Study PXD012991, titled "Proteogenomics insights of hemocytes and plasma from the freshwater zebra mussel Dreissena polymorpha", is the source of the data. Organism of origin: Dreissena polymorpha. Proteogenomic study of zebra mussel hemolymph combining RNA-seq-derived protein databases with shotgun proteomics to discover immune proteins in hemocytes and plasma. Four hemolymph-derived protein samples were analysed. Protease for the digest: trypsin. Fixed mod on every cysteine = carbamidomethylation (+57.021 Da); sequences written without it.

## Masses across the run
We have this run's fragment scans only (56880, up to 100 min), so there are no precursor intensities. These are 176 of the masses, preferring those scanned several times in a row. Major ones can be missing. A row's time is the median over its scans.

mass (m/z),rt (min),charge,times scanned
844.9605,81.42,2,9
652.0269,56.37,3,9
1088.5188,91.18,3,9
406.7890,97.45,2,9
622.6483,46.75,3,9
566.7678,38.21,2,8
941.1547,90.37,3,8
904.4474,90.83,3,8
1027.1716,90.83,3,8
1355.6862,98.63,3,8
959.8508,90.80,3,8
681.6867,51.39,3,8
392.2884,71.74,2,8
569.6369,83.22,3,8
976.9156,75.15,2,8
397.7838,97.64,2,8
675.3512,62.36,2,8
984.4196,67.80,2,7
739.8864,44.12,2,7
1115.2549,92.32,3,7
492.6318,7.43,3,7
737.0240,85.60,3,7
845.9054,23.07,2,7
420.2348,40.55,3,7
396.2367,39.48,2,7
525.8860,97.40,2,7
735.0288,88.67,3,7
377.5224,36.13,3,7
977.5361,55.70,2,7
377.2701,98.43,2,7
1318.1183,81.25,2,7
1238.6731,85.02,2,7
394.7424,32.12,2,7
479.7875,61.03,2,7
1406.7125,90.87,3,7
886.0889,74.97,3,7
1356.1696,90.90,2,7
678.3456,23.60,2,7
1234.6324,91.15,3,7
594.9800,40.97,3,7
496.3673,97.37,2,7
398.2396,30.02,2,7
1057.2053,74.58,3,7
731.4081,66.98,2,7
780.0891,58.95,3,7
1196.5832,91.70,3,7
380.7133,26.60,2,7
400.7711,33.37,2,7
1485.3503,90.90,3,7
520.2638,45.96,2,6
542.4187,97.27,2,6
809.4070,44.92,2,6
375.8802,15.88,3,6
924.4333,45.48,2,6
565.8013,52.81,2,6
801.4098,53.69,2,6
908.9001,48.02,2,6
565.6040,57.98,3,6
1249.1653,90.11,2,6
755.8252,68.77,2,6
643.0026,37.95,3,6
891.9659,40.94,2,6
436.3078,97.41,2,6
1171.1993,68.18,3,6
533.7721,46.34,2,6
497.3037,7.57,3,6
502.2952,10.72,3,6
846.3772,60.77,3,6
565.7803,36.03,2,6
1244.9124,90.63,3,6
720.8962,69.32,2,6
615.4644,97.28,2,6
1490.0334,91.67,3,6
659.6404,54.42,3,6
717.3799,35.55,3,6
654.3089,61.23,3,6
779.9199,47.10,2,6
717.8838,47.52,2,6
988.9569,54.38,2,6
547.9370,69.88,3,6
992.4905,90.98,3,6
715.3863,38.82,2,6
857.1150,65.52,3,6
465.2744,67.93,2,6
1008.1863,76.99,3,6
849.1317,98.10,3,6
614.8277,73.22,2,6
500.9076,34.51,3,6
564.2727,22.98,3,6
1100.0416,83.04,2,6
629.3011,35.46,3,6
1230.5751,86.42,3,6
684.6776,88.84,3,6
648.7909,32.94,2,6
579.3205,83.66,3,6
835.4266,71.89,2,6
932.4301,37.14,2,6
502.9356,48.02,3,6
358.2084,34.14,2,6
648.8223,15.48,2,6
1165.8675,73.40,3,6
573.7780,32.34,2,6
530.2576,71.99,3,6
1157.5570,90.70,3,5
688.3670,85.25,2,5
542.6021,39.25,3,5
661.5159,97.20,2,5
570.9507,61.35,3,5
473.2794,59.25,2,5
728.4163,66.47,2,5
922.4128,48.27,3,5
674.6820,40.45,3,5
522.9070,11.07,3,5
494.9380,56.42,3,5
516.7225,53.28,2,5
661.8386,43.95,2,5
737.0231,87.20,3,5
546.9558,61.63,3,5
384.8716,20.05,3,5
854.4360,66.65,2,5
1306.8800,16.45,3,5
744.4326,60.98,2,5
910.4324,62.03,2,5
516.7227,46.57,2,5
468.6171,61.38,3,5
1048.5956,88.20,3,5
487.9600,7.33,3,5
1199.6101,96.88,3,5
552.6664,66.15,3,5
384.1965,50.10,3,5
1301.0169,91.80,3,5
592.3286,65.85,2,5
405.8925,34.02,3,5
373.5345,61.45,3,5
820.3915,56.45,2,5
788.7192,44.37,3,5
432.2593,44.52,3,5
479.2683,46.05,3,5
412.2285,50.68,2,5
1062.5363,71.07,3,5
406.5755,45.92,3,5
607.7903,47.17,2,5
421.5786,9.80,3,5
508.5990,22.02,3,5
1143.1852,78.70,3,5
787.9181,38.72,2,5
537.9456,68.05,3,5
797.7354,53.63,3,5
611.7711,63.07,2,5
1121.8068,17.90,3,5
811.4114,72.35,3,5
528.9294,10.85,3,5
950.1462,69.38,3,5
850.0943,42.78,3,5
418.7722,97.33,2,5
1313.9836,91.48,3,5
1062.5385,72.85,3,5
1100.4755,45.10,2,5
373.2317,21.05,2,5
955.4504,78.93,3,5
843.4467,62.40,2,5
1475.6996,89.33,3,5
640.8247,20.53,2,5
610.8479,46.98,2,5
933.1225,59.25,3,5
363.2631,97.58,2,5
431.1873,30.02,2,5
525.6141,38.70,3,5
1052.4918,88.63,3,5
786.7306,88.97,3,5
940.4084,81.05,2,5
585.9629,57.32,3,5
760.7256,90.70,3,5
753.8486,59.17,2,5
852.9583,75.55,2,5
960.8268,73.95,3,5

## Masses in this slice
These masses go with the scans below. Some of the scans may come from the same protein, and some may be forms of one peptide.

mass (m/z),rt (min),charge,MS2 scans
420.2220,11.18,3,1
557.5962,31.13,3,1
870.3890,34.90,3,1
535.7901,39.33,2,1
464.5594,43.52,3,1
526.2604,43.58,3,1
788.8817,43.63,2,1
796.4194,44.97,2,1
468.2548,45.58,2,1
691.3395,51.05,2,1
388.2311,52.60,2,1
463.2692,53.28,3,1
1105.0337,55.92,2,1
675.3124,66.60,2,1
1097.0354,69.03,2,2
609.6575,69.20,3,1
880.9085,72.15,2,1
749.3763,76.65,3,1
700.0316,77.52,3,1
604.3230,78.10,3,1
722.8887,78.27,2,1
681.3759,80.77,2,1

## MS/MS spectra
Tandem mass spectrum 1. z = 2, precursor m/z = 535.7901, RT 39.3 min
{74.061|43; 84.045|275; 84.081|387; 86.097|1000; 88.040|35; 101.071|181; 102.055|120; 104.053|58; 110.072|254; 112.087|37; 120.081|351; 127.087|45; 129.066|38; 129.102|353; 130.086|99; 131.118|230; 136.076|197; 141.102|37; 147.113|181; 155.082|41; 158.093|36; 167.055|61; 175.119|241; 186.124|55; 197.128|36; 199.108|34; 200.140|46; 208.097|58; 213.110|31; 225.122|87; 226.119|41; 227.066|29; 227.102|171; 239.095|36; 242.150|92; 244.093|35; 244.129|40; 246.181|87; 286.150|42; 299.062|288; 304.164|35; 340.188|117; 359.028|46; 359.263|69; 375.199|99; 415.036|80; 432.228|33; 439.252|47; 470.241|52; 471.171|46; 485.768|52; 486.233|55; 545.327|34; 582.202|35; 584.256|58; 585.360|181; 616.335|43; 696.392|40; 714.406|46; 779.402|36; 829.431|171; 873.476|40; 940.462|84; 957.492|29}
Fragment annotation: 147.113 y1; 246.181 y2; 359.263 y3; 585.360 y5; 714.406 y6; 829.431 y7; 957.492 y8; 242.150 b2; 129.102 y1-H2O; 130.086 y1-NH3; 696.392 y6-H2O; 940.462 y8-NH3; 470.241 y8-H2O++; 225.122 b2-NH3; 340.188 internal-PEL; 439.252 internal-PELV; 471.171 internal-DEPE; 84.045 immonium E-H2O; 84.081 immonium K-NH3; 86.097 immonium L/I; 88.040 immonium D; 101.071 immonium Q; 102.055 immonium E
Candidate: LQDEPELVK (very high)

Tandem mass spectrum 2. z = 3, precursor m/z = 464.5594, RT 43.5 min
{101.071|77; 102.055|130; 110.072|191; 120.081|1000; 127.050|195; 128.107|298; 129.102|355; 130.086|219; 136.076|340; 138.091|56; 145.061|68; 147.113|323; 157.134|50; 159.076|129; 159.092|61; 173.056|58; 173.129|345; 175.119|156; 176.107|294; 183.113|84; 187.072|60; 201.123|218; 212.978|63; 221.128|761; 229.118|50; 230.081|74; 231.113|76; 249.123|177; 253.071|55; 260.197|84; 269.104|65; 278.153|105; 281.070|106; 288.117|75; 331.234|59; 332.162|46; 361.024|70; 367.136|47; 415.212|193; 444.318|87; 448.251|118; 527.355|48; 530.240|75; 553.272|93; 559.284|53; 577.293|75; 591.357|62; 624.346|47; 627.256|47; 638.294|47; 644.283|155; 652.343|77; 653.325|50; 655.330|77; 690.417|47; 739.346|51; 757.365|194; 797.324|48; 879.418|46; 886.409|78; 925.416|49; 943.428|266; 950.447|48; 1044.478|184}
Fragment annotation: 147.113 y1; 278.153 y2; 415.212 y3; 530.240 y4; 644.283 y5; 757.365 y6; 886.409 y7; 943.428 y8; 1044.478 y9; 201.123 b2; 129.102 y1-H2O; 130.086 y1-NH3; 627.256 y5-NH3; 925.416 y8-H2O; 638.294 y11-NH3++; 183.113 b2-H2O; 173.129 a2; 159.076 internal-TG; 187.072 internal-GE; 221.128 internal-TF-CO; 231.113 internal-TF-H2O; 249.123 internal-TF; 269.104 internal-HM; 288.117 internal-TGE; 367.136 internal-NDH; 102.055 immonium E; 110.072 immonium H; 120.081 immonium F
Candidate: VTFTGELNDHMK (very high)

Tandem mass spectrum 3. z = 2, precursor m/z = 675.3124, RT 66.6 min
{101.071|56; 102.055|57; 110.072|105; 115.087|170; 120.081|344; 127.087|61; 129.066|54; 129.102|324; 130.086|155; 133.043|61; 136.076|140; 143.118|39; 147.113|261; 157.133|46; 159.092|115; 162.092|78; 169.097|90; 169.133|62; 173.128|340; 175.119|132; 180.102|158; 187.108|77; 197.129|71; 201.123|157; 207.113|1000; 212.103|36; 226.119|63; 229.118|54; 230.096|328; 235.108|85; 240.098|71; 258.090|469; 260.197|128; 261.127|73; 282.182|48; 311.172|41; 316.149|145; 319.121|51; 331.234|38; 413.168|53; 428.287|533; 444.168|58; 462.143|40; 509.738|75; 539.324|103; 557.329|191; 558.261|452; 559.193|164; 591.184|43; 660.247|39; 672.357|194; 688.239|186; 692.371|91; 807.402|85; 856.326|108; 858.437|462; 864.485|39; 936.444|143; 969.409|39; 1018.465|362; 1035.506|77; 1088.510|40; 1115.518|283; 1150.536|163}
Fragment annotation: 147.113 y1; 260.197 y2; 331.234 y3; 428.287 y4; 557.329 y5; 672.357 y6; 858.437 y7; 1018.465 y8; 509.738 y8++; 1115.518 y9; 558.261 y9++; 235.108 b2; 129.102 y1-H2O; 130.086 y1-NH3; 539.324 y5-H2O; 207.113 a2; 169.097 internal-PA; 230.096 internal-PC-CO; 258.090 internal-PC; 282.182 internal-PAL; 413.168 internal-DEPA; 444.168 internal-PCW; 462.143 internal-CWD; 559.193 internal-PCWD; 591.184 internal-CWDE; 688.239 internal-PCWDE; 102.055 immonium E; 120.081 immonium F; 133.043 immonium C(cam); 159.092 immonium W
Candidate: SFPCWDEPALK (very high)

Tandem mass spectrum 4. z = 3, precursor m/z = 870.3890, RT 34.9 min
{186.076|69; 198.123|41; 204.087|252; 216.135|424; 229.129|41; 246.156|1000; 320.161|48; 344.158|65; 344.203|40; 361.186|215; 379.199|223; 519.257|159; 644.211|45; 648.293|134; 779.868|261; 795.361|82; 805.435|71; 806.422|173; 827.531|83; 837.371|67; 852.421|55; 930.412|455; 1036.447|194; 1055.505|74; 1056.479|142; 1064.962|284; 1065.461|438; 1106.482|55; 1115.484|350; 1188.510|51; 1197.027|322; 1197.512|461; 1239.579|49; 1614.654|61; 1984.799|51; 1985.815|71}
Fragment annotation: 246.156 y2; 361.186 y3; 519.257 y5; 648.293 y6; 795.361 y7; 1239.579 y12; 779.868 y14++; 837.371 y15++; 930.412 y17++; 1036.447 y19++; 1064.962 y20++; 1115.484 y21++; 1197.027 y22++; 216.135 b2; 379.199 b3; 229.129 y2-NH3; 344.158 y3-NH3; 1106.482 y21-H2O++; 198.123 b2-H2O; 1188.510 b11-H2O; 1065.461 y20++ isotope
Candidate: SKYTGPDGEDRYGASTQFEASDAR as its M+1 isotope (very high)

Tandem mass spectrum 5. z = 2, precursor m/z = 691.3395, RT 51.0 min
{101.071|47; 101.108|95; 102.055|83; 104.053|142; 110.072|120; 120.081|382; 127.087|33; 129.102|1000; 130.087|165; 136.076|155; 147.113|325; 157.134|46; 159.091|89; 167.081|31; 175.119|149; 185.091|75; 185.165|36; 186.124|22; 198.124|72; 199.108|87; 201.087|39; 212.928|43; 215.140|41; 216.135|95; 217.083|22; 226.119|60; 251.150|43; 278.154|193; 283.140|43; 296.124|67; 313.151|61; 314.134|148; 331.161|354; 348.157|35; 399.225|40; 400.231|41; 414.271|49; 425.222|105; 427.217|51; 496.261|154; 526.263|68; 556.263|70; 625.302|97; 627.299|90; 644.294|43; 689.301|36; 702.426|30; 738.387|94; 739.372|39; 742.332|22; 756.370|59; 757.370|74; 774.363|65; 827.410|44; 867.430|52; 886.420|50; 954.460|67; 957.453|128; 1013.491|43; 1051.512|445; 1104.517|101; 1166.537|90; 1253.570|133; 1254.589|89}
Fragment annotation: 147.113 y1; 278.154 y2; 425.222 y3; 496.261 y4; 625.302 y5; 738.387 y6; 867.430 y7; 954.460 y8; 1051.512 y9; 526.263 y9++; 1166.537 y10; 1253.570 y11; 627.299 y11++; 216.135 b2; 331.161 b3; 644.294 b6; 757.370 b7; 886.420 b8; 957.453 b9; 1104.517 b10; 129.102 y1-H2O; 130.087 y1-NH3; 198.124 b2-H2O; 199.108 b2-NH3; 313.151 b3-H2O; 314.134 b3-NH3; 739.372 b7-H2O; 101.108 a1; 167.081 internal-PS-H2O; 185.091 internal-PS; 201.087 internal-EA; 217.083 internal-SE; 348.157 internal-EAF; 427.217 internal-PSEI; 556.263 internal-PSEIE; 102.055 immonium E; 104.053 immonium M; 120.081 immonium F
Candidate: KSDPSEIEAFMK (very high)

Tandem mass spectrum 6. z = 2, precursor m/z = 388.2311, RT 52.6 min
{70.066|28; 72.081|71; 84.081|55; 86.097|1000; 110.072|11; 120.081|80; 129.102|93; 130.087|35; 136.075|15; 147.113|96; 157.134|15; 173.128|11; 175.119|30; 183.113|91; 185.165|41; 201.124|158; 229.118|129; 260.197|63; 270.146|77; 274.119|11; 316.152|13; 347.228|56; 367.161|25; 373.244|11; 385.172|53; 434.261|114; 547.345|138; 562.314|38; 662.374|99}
Fragment annotation: 147.113 y1; 260.197 y2; 347.228 y3; 434.261 y4; 547.345 y5; 662.374 y6; 229.118 b2; 129.102 y1-H2O; 130.087 y1-NH3; 201.124 a2; 316.152 internal-DLS; 84.081 immonium K-NH3; 86.097 immonium L/I
Candidate: LDLSSLK (high)

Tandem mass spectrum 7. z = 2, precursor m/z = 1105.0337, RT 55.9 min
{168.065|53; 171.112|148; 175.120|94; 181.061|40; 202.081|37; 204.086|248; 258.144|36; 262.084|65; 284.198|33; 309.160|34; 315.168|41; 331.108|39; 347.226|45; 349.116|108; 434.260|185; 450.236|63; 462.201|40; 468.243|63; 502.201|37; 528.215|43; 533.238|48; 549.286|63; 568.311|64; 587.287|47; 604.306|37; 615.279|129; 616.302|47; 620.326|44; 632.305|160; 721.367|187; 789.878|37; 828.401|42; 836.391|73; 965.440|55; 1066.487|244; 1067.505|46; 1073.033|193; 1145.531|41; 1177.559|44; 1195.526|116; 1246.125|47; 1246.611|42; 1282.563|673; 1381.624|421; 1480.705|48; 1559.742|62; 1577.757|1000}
Fragment annotation: 347.226 y3; 434.260 y4; 549.286 y5; 620.326 y6; 721.367 y7; 836.391 y8; 965.440 y9; 1066.487 y10; 1195.526 y11; 1282.563 y12; 1381.624 y13; 1480.705 y14; 1577.757 y15; 171.112 b2; 284.198 b3; 632.305 b6; 1559.742 y15-H2O; 468.243 b5-NH3; 568.311 b6-CH4SO; 615.279 b6-NH3; 1073.033 precursor-CH4SO++; 202.081 internal-SN; 262.084 internal-NM[Oxidation]; 315.168 internal-LSN; 331.108 internal-SNM[Oxidation]-H2O; 349.116 internal-SNM[Oxidation]; 462.201 internal-LSNM[Oxidation]
Candidate: VALSNM[Oxidation]PVVSETEDTADSSLK (very high)

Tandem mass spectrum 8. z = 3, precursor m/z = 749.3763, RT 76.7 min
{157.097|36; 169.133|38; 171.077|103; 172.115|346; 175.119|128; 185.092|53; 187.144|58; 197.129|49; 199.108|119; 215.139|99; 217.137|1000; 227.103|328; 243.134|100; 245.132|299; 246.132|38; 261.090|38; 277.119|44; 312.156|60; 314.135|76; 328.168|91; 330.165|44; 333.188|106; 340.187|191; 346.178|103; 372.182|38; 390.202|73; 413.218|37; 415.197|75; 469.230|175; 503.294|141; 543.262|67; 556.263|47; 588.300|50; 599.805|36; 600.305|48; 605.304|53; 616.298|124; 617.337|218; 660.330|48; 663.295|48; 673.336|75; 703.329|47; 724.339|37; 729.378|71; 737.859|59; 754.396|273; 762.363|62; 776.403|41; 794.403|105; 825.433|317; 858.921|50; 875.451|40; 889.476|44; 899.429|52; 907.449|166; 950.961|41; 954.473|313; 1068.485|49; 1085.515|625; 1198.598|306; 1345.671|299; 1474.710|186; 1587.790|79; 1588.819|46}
Fragment annotation: 175.119 y1; 333.188 y3; 503.294 y5; 617.337 y6; 754.396 y7; 825.433 y8; 413.218 y8++; 954.473 y9; 1085.515 y10; 543.262 y10++; 1198.598 y11; 599.805 y11++; 1345.671 y12; 673.336 y12++; 1474.710 y13; 737.859 y13++; 1587.790 y14; 794.403 y14++; 858.921 y15++; 907.449 y16++; 950.961 y17++; 245.132 b2; 346.178 b3; 600.305 y6-NH3; 469.230 y9-NH3++; 1068.485 y10-NH3; 328.168 b3-H2O; 415.197 b4-H2O; 217.137 a2; 157.097 internal-SP-CO; 185.092 internal-SP; 187.144 internal-LT-CO; 197.129 internal-LT-H2O; 199.108 internal-PE-CO; 215.139 internal-LT; 227.103 internal-PE; 243.134 internal-EL; 261.090 internal-ME; 277.119 internal-EF; 314.135 internal-SPE; 340.187 internal-PEL; 390.202 internal-LEF; 616.298 internal-PELEF
Candidate: MLTSPELEFIMEAHNGISAR (high)
Likely co-fragmented peptide: VSTLEAQLADSQELVEEETR, 3+, precursor 749.71. Ions: 663.295 y5; 729.378 b7; 762.363 y6; 875.451 y7

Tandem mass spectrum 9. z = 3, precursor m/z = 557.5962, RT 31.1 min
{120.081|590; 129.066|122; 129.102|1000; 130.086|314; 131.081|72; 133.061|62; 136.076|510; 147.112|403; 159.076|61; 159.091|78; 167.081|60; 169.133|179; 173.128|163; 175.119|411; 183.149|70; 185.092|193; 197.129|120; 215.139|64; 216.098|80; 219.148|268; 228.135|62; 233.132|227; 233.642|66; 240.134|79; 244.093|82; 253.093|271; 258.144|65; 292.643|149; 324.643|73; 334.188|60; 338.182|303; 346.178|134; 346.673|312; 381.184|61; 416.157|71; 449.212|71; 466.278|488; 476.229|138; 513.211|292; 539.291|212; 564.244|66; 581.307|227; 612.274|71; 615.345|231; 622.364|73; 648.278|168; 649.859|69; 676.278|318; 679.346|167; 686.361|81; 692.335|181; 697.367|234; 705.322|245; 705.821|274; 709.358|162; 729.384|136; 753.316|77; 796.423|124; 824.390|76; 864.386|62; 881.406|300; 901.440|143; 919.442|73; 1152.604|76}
Fragment annotation: 147.112 y1; 466.278 y3; 233.642 y3++; 581.307 y4; 709.358 y5; 824.390 y6; 881.406 y7; 705.322 y11++; 513.211 b4; 676.278 b5; 129.102 y1-H2O; 130.086 y1-NH3; 692.335 y5-NH3; 346.178 y5-H2O++; 346.673 y5-NH3++; 864.386 y7-NH3; 197.129 b2-CH4SO; 334.188 b3-CH4SO; 449.212 b4-CH4SO; 612.274 b5-CH4SO; 753.316 b12-H2O++; 233.132 a2; 648.278 a5; 416.157 internal-HDY; 136.076 immonium Y; 705.821 y11++ isotope
Candidate: M[Oxidation]LHDYIGDQDYRK as its M+1 isotope (very high)

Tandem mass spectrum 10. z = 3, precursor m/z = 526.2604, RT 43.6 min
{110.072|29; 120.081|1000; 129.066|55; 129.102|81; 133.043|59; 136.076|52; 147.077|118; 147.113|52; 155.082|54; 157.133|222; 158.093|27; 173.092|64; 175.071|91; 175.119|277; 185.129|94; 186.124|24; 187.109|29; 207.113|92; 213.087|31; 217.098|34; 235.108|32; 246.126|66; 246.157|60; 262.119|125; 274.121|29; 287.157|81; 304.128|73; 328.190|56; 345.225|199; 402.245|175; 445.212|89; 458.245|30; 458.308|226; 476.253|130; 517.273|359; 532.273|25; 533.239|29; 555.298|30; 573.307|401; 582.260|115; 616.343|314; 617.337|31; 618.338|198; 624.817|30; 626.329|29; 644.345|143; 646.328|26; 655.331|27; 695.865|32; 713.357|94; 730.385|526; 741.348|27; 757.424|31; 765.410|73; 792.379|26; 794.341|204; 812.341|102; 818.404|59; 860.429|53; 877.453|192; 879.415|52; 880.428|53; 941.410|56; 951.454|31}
Fragment annotation: 175.119 y1; 246.157 y2; 345.225 y3; 458.308 y4; 618.338 y5; 765.410 y6; 880.428 y7; 624.817 y10++; 812.341 b7; 158.093 y1-NH3; 582.260 b5-H2O; 794.341 b7-H2O; 941.410 b8-H2O; 173.092 a2; 120.081 immonium F; 133.043 immonium C(cam)
Candidate: EAQRDPDFCIVAR (high)
Likely co-fragmented peptide: M[Oxidation]QKEITALAPPTMK, 3+, precursor 525.61. Ions: 147.113 y1; 476.253 y4; 533.239 b4; 573.307 y5; 644.345 y6; 757.424 y7; 818.404 b7

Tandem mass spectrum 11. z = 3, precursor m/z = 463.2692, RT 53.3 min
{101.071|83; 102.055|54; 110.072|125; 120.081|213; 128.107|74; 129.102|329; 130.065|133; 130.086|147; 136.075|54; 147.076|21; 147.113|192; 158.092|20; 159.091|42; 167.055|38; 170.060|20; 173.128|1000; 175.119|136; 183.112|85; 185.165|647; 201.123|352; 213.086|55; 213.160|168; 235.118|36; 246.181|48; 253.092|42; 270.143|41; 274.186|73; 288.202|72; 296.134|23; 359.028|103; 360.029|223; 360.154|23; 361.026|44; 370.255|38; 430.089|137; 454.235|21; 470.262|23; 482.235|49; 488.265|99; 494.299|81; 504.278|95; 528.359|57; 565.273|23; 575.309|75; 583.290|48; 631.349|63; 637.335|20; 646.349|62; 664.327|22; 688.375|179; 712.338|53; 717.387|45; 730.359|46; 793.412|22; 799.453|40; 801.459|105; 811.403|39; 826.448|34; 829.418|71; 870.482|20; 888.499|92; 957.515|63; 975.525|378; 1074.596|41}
Fragment annotation: 147.113 y1; 246.181 y2; 494.299 y4; 631.349 y5; 688.375 y6; 801.459 y7; 888.499 y8; 975.525 y9; 488.265 y9++; 1074.596 y10; 213.160 b2; 129.102 y1-H2O; 130.086 y1-NH3; 870.482 y8-H2O; 957.515 y9-H2O; 185.165 a2; 296.134 internal-GHT; 110.072 immonium H; 120.081 immonium F
Candidate: IVTVSSLGHTFVK (very high)

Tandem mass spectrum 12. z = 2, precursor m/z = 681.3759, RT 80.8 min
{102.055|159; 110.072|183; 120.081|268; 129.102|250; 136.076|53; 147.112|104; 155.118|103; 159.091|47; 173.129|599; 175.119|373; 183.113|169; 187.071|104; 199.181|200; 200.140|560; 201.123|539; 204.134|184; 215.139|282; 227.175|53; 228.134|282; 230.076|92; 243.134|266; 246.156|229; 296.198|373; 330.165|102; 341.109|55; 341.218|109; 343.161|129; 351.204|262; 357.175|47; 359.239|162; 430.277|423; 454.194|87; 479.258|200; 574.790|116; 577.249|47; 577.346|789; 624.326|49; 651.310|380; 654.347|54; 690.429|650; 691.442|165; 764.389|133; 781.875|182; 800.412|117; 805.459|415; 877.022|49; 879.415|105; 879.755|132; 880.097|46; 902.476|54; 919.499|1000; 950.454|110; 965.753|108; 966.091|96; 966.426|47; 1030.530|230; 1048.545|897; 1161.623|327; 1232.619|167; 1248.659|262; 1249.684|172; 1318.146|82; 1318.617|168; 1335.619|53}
Fragment annotation: 175.119 y1; 246.156 y2; 359.239 y3; 430.277 y4; 577.346 y5; 690.429 y6; 805.459 y7; 919.499 y8; 1048.545 y9; 1161.623 y10; 1248.659 y11; 201.123 b2; 902.476 y8-NH3; 1030.530 y9-H2O; 183.113 b2-H2O; 296.198 b3-H2O; 173.129 a2; 215.139 internal-LE-CO; 230.076 internal-ND; 243.134 internal-LE; 330.165 internal-SLE; 343.161 internal-NDL; 357.175 internal-LEN; 102.055 immonium E; 120.081 immonium F
Candidate: LSLENDLFALAR (very high)

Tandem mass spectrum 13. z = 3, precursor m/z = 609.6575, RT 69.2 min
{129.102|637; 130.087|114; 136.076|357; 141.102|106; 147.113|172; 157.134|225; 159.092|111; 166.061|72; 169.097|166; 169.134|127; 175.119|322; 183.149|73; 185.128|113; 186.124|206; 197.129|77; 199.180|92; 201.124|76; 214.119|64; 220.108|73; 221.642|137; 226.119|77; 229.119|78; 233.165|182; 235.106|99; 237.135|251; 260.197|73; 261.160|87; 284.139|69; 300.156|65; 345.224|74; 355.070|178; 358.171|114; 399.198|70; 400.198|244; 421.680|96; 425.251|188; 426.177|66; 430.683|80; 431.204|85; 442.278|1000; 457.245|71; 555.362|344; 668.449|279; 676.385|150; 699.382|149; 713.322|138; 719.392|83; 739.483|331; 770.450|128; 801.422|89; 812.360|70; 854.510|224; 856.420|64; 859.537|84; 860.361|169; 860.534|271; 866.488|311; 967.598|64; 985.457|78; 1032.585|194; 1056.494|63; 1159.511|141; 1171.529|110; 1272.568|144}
Fragment annotation: 175.119 y1; 345.224 y3; 442.278 y4; 221.642 y4++; 555.362 y5; 668.449 y6; 739.483 y7; 854.510 y8; 967.598 y9; 237.135 b2; 400.198 b3; 713.322 b6; 860.361 b7; 430.683 b7++; 1159.511 b10; 425.251 y4-NH3; 421.680 b7-H2O++; 141.102 internal-PA-CO; 157.134 internal-AL-CO; 169.097 internal-PA; 185.128 internal-AL; 201.124 internal-LD-CO; 229.119 internal-LD; 300.156 internal-LDA; 136.076 immonium Y
Candidate: VHYPSEM[Oxidation]LDALIPAVR (high)

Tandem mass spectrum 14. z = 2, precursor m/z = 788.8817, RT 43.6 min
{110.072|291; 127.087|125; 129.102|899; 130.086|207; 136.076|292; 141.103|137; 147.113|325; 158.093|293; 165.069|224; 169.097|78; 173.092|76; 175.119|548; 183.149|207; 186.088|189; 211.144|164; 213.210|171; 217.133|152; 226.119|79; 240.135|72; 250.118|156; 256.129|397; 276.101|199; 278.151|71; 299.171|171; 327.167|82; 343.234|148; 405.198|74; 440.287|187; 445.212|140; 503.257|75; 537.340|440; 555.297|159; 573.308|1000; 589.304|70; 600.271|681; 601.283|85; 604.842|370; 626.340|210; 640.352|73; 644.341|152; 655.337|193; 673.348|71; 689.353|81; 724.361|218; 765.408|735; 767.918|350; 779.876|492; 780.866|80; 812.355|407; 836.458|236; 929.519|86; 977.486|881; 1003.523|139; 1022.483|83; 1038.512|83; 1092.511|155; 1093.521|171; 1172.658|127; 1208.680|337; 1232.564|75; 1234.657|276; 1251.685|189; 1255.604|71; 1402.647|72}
The same neutral mass as scan 10, at another charge and at about the same time. Recurring here: that scan's b7, y1 and y6.
Fragment annotation: 175.119 y1; 765.408 y6; 977.486 y8; 1092.511 y9; 724.361 y12++; 600.271 b5; 812.355 b7; 1402.647 b12; 158.093 y1-NH3; 173.092 a2; 779.876 precursor-H2O++; 1093.521 y9 isotope
Candidate: EAQRDPDFCIVAR (high)

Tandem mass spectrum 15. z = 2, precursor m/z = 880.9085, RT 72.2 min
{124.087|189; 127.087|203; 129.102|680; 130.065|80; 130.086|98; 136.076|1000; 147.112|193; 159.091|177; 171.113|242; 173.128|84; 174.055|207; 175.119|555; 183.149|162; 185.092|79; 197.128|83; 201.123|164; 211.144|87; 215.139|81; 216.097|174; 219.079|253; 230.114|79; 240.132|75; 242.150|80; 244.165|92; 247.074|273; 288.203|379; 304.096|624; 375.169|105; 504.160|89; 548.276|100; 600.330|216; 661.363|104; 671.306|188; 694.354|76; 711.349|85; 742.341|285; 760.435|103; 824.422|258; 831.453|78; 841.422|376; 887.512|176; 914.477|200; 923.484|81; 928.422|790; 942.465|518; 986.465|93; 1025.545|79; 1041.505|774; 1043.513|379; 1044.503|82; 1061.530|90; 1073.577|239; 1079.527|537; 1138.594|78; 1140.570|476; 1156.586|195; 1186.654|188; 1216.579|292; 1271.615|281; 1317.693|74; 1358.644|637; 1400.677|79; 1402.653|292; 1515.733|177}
Fragment annotation: 175.119 y1; 671.306 y5; 742.341 y6; 928.422 y7; 1041.505 y8; 1140.570 y9; 1271.615 y10; 1358.644 y11; 247.074 b2; 304.096 b3; 219.079 a2; 375.169 internal-MGVS; 159.091 immonium W
Candidate: DMGVSMVIWANHNMR (very high)

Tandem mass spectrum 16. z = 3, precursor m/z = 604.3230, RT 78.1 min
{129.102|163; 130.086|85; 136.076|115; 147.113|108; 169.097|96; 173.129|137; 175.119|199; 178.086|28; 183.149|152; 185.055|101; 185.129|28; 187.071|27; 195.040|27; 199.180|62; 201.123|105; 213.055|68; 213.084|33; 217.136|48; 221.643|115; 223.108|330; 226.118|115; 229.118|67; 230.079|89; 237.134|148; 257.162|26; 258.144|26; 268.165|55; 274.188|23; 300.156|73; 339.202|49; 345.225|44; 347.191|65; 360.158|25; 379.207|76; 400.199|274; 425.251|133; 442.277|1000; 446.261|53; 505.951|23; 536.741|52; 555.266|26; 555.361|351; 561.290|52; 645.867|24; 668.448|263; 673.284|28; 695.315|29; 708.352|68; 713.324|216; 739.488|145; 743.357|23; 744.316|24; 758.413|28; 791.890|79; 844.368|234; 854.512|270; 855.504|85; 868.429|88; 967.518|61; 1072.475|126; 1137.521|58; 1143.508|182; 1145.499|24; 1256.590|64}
Relative to scan 13, the neutral mass is about 16.00 Da lighter. Recurring here: that scan's y1, y3, y4, y4++, y5, y6, y7 and y8. Shifted by that mass: that scan's b7 to 844.368, b10 to 1143.508.
Fragment annotation: 175.119 y1; 274.188 y2; 345.225 y3; 442.277 y4; 221.643 y4++; 555.361 y5; 668.448 y6; 739.488 y7; 854.512 y8; 237.134 b2; 400.199 b3; 713.324 b6; 844.368 b7; 1072.475 b9; 536.741 b9++; 1143.508 b10; 1256.590 b11; 257.162 y2-NH3; 425.251 y4-NH3; 695.315 b6-H2O; 169.097 internal-PA; 185.129 internal-AL; 187.071 internal-DA; 201.123 internal-LD-CO; 229.118 internal-LD; 268.165 internal-PAV; 300.156 internal-LDA; 360.158 internal-MLD; 673.284 internal-PSEMLD; 136.076 immonium Y
Candidate: VHYPSEMLDALIPAVR (very high)

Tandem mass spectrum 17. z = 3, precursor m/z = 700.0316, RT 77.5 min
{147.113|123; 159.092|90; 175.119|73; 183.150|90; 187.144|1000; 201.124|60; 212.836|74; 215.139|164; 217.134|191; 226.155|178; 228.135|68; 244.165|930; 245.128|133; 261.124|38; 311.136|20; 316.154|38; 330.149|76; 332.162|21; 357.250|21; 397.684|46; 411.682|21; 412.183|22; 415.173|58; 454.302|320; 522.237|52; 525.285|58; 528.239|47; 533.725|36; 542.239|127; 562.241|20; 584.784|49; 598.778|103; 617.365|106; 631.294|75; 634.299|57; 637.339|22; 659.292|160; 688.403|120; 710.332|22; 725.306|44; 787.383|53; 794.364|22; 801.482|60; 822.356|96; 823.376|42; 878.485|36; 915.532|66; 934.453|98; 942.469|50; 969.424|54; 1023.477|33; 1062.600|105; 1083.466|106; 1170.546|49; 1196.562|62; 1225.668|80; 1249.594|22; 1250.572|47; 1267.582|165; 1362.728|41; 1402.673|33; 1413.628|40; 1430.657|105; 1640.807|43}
Fragment annotation: 147.113 y1; 244.165 y2; 357.250 y3; 454.302 y4; 617.365 y5; 688.403 y6; 801.482 y7; 915.532 y8; 1062.600 y9; 1225.668 y10; 1362.728 y11; 942.469 y15++; 215.139 b2; 226.155 y2-H2O; 187.144 a2; 217.134 internal-PF-CO; 228.135 internal-NL; 245.128 internal-PF; 261.124 internal-YP; 311.136 internal-FY; 332.162 internal-AYP; 415.173 internal-YNH; 522.237 internal-PFYN; 562.241 internal-FYNH; 659.292 internal-PFYNH; 822.356 internal-PFYNHY
Candidate: TLPFYNHYFNLAYPLPK (very high)

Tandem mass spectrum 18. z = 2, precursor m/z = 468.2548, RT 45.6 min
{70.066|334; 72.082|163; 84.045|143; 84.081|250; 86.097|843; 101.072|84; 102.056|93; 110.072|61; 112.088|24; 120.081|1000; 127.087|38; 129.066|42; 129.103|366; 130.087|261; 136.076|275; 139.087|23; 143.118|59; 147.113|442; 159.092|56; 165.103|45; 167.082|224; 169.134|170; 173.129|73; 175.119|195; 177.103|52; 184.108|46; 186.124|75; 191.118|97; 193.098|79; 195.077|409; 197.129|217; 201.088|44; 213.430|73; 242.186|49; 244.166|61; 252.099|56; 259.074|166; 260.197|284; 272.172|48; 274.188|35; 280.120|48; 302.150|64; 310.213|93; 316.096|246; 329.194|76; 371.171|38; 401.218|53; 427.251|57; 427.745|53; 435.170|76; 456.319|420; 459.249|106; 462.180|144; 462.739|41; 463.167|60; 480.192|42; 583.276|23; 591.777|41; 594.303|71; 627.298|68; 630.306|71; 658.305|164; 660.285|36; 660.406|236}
Fragment annotation: 147.113 y1; 260.197 y2; 456.319 y4; 660.406 y6; 480.192 b4; 129.103 y1-H2O; 130.087 y1-NH3; 242.186 y2-H2O; 259.074 b2-NH3; 316.096 b3-NH3; 462.180 b4-H2O; 463.167 b4-NH3; 658.305 b6-H2O; 101.072 a1; 459.249 precursor-H2O++; 169.134 internal-PV-CO; 197.129 internal-PV; 302.150 internal-GFP; 310.213 internal-PVI; 401.218 internal-GFPV; 70.066 immonium P; 72.082 immonium V; 84.045 immonium Q-NH3; 84.081 immonium K-NH3; 86.097 immonium L/I; 120.081 immonium F
Candidate: QM[Oxidation]GFPVIK (very high)

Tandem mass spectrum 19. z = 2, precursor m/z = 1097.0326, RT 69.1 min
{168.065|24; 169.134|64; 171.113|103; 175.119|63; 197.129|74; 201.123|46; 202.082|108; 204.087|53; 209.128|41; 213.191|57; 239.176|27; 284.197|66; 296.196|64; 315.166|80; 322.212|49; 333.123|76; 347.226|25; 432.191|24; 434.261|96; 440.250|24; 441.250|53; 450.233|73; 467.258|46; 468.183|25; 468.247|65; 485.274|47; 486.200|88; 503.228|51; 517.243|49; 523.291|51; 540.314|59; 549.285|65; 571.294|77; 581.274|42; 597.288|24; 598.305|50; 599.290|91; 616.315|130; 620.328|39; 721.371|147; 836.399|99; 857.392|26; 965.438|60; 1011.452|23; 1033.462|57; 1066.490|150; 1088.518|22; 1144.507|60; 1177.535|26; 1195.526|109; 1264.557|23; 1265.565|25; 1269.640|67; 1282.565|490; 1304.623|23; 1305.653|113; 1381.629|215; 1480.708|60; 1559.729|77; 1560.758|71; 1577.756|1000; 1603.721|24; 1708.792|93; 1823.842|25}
Relative to scan 7, this peptide measures about 16.00 Da lighter. Recurring here: scan 7's y8, y9, y10, y11, y12, y13, y14 and y15. Shifted by that mass: that scan's b6 to 616.315.
Fragment annotation: 347.226 y3; 434.261 y4; 549.285 y5; 620.328 y6; 721.371 y7; 836.399 y8; 965.438 y9; 1066.490 y10; 1195.526 y11; 1282.565 y12; 1381.629 y13; 1480.708 y14; 1577.756 y15; 1708.792 y16; 171.113 b2; 284.197 b3; 485.274 b5; 616.315 b6; 1177.535 y11-H2O; 1264.557 y12-H2O; 1559.729 y15-H2O; 467.258 b5-H2O; 468.247 b5-NH3; 598.305 b6-H2O; 599.290 b6-NH3; 1088.518 precursor-NH3++; 169.134 internal-PV-CO; 197.129 internal-PV; 201.123 internal-LS; 202.082 internal-SN; 296.196 internal-PVV; 315.166 internal-LSN; 333.123 internal-SNM; 1265.565 y12-H2O isotope
Candidate: VALSNMPVVSETEDTADSSLK (very high)

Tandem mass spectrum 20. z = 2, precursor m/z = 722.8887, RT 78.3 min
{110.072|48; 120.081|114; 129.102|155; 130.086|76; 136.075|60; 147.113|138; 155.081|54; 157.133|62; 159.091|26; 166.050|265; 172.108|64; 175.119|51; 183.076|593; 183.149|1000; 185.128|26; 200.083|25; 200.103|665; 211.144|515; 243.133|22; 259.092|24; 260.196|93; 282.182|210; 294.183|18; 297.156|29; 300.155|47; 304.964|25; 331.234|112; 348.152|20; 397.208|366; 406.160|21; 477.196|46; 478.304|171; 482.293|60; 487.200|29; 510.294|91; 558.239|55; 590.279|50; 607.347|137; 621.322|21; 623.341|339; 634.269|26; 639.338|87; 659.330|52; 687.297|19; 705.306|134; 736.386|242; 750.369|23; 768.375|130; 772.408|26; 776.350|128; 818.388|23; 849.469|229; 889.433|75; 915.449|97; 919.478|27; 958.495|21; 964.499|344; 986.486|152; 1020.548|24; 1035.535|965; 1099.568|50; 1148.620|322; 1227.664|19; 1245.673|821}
Fragment annotation: 147.113 y1; 260.196 y2; 331.234 y3; 478.304 y4; 607.347 y5; 736.386 y6; 849.469 y7; 964.499 y8; 1035.535 y9; 1148.620 y10; 1245.673 y11; 623.341 y11++; 200.103 b2; 297.156 b3; 129.102 y1-H2O; 130.086 y1-NH3; 1227.664 y11-H2O; 183.076 b2-NH3; 172.108 a2; 157.133 internal-LA-CO; 183.149 internal-PL-CO; 185.128 internal-LA; 211.144 internal-PL; 243.133 internal-IE; 259.092 internal-EE; 282.182 internal-PLA; 300.155 internal-LAD; 397.208 internal-PLAD; 406.160 internal-EEF; 477.196 internal-EEFA; 487.200 internal-DIEE; 510.294 internal-PLADI; 639.338 internal-PLADIE; 120.081 immonium F
Candidate: AQPLADIEEFALK (very high)

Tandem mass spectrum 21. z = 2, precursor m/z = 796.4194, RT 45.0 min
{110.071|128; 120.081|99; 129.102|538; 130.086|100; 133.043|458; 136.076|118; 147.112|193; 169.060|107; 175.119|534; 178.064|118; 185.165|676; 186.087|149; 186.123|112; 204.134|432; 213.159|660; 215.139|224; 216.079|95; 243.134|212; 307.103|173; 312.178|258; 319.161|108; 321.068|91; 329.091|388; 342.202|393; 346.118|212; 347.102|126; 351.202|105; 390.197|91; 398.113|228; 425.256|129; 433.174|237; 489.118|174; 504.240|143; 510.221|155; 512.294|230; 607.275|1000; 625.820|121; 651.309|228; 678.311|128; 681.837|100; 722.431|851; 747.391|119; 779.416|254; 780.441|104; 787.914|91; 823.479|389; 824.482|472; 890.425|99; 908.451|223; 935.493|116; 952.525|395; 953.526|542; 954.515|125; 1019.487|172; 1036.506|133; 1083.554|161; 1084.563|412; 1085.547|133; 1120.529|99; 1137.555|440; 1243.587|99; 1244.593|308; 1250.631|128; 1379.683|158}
Fragment annotation: 147.112 y1; 204.134 y2; 319.161 y3; 390.197 y4; 504.240 y5; 651.309 y6; 908.451 y8; 1036.506 y9; 1137.555 y10; 1250.631 y11; 625.820 y11++; 1379.683 y12; 213.159 b2; 342.202 b3; 129.102 y1-H2O; 130.086 y1-NH3; 186.123 y2-H2O; 890.425 y8-H2O; 1019.487 y9-NH3; 1120.529 y10-NH3; 681.837 y12-NH3++; 185.165 a2; 787.914 precursor-NH3++; 120.081 immonium F
Candidate: VLELTQEKFNADGK (very high)

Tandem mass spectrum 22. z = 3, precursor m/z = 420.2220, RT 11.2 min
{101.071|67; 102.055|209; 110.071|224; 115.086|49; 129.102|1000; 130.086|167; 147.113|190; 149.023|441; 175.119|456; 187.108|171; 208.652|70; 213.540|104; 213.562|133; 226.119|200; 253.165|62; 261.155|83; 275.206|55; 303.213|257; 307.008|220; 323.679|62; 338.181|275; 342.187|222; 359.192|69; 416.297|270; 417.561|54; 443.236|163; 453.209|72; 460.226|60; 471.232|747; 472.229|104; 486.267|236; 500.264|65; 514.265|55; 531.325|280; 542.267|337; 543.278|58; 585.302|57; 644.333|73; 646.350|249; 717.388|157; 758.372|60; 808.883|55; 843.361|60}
Fragment annotation: 175.119 y1; 303.213 y2; 416.297 y3; 208.652 y3++; 531.325 y4; 646.350 y5; 323.679 y5++; 717.388 y6; 342.187 b3; 471.232 b4; 542.267 b5; 843.361 b8; 443.236 a4; 102.055 immonium E
Candidate: RANEAADDIKR (very high)

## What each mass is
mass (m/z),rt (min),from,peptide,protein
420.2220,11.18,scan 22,RANEAADDIKR,Uncharacterized protein (A0A9D4LBE4)
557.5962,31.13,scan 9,M[Oxidation]LHDYIGDQDYRK as its M+1 isotope,Aminopeptidase (A0A9D4DQQ9)
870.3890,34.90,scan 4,SKYTGPDGEDRYGASTQFEASDAR as its M+1 isotope,Aminopeptidase (A0A9D4DQQ9)
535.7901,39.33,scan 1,LQDEPELVK,phosphoenolpyruvate mutase (A0A9D4N7Y8)
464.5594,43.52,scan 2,VTFTGELNDHMK,Aminopeptidase (A0A9D4DQQ9)
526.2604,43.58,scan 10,EAQRDPDFCIVAR,phosphoenolpyruvate mutase (A0A9D4N7Y8)
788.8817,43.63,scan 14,EAQRDPDFCIVAR,phosphoenolpyruvate mutase (A0A9D4N7Y8)
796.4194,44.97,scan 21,VLELTQEKFNADGK,Aminopeptidase (A0A9D4DQQ9)
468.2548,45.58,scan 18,QM[Oxidation]GFPVIK,Aminopeptidase (A0A9D4DQQ9)
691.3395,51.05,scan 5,KSDPSEIEAFMK,phosphoenolpyruvate mutase (A0A9D4N7Y8)
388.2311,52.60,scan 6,LDLSSLK,Uncharacterized protein (A0A9D4LBE4)
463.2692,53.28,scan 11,IVTVSSLGHTFVK,Uncharacterized protein (A0A9D4LBE4)
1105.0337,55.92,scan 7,VALSNM[Oxidation]PVVSETEDTADSSLK,Aminopeptidase (A0A9D4DQQ9)
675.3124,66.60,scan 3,SFPCWDEPALK,Aminopeptidase (A0A9D4DQQ9)
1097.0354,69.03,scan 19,VALSNMPVVSETEDTADSSLK,Aminopeptidase (A0A9D4DQQ9)
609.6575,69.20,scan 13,VHYPSEM[Oxidation]LDALIPAVR,Aminopeptidase (A0A9D4DQQ9)
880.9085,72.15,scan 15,DMGVSMVIWANHNMR,phosphoenolpyruvate mutase (A0A9D4N7Y8)
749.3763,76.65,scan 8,MLTSPELEFIMEAHNGISAR,phosphoenolpyruvate mutase (A0A9D4N7Y8)
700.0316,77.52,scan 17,TLPFYNHYFNLAYPLPK,Aminopeptidase (A0A9D4DQQ9)
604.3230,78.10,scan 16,VHYPSEMLDALIPAVR,Aminopeptidase (A0A9D4DQQ9)
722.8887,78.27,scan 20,AQPLADIEEFALK,phosphoenolpyruvate mutase (A0A9D4N7Y8)
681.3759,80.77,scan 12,LSLENDLFALAR,Aminopeptidase (A0A9D4DQQ9)

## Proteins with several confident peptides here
- Scans 1, 5, 8, 10, 14, 15 and 20: 6 peptides of phosphoenolpyruvate mutase (DPMN_014775, A0A9D4N7Y8). These scans cover residues 57-76, 172-184, 190-202, 236-247, 272-286 and 321-329 of its 338 residues.
- Scans 2, 3, 4, 7, 9, 12, 13, 16, 17, 18, 19 and 21: 10 peptides of Aminopeptidase (DPMN_188354, A0A9D4DQQ9). These scans cover residues 185-196, 201-224, 226-236, 250-270, 327-343, 486-498, 539-546, 557-570, 630-645 and 655-666 of its 757 residues.
- Scans 6, 11 and 22: 3 peptides of Uncharacterized protein (DPMN_097596, A0A9D4LBE4). These scans cover residues 88-98, 110-116 and 183-195 of its 338 residues.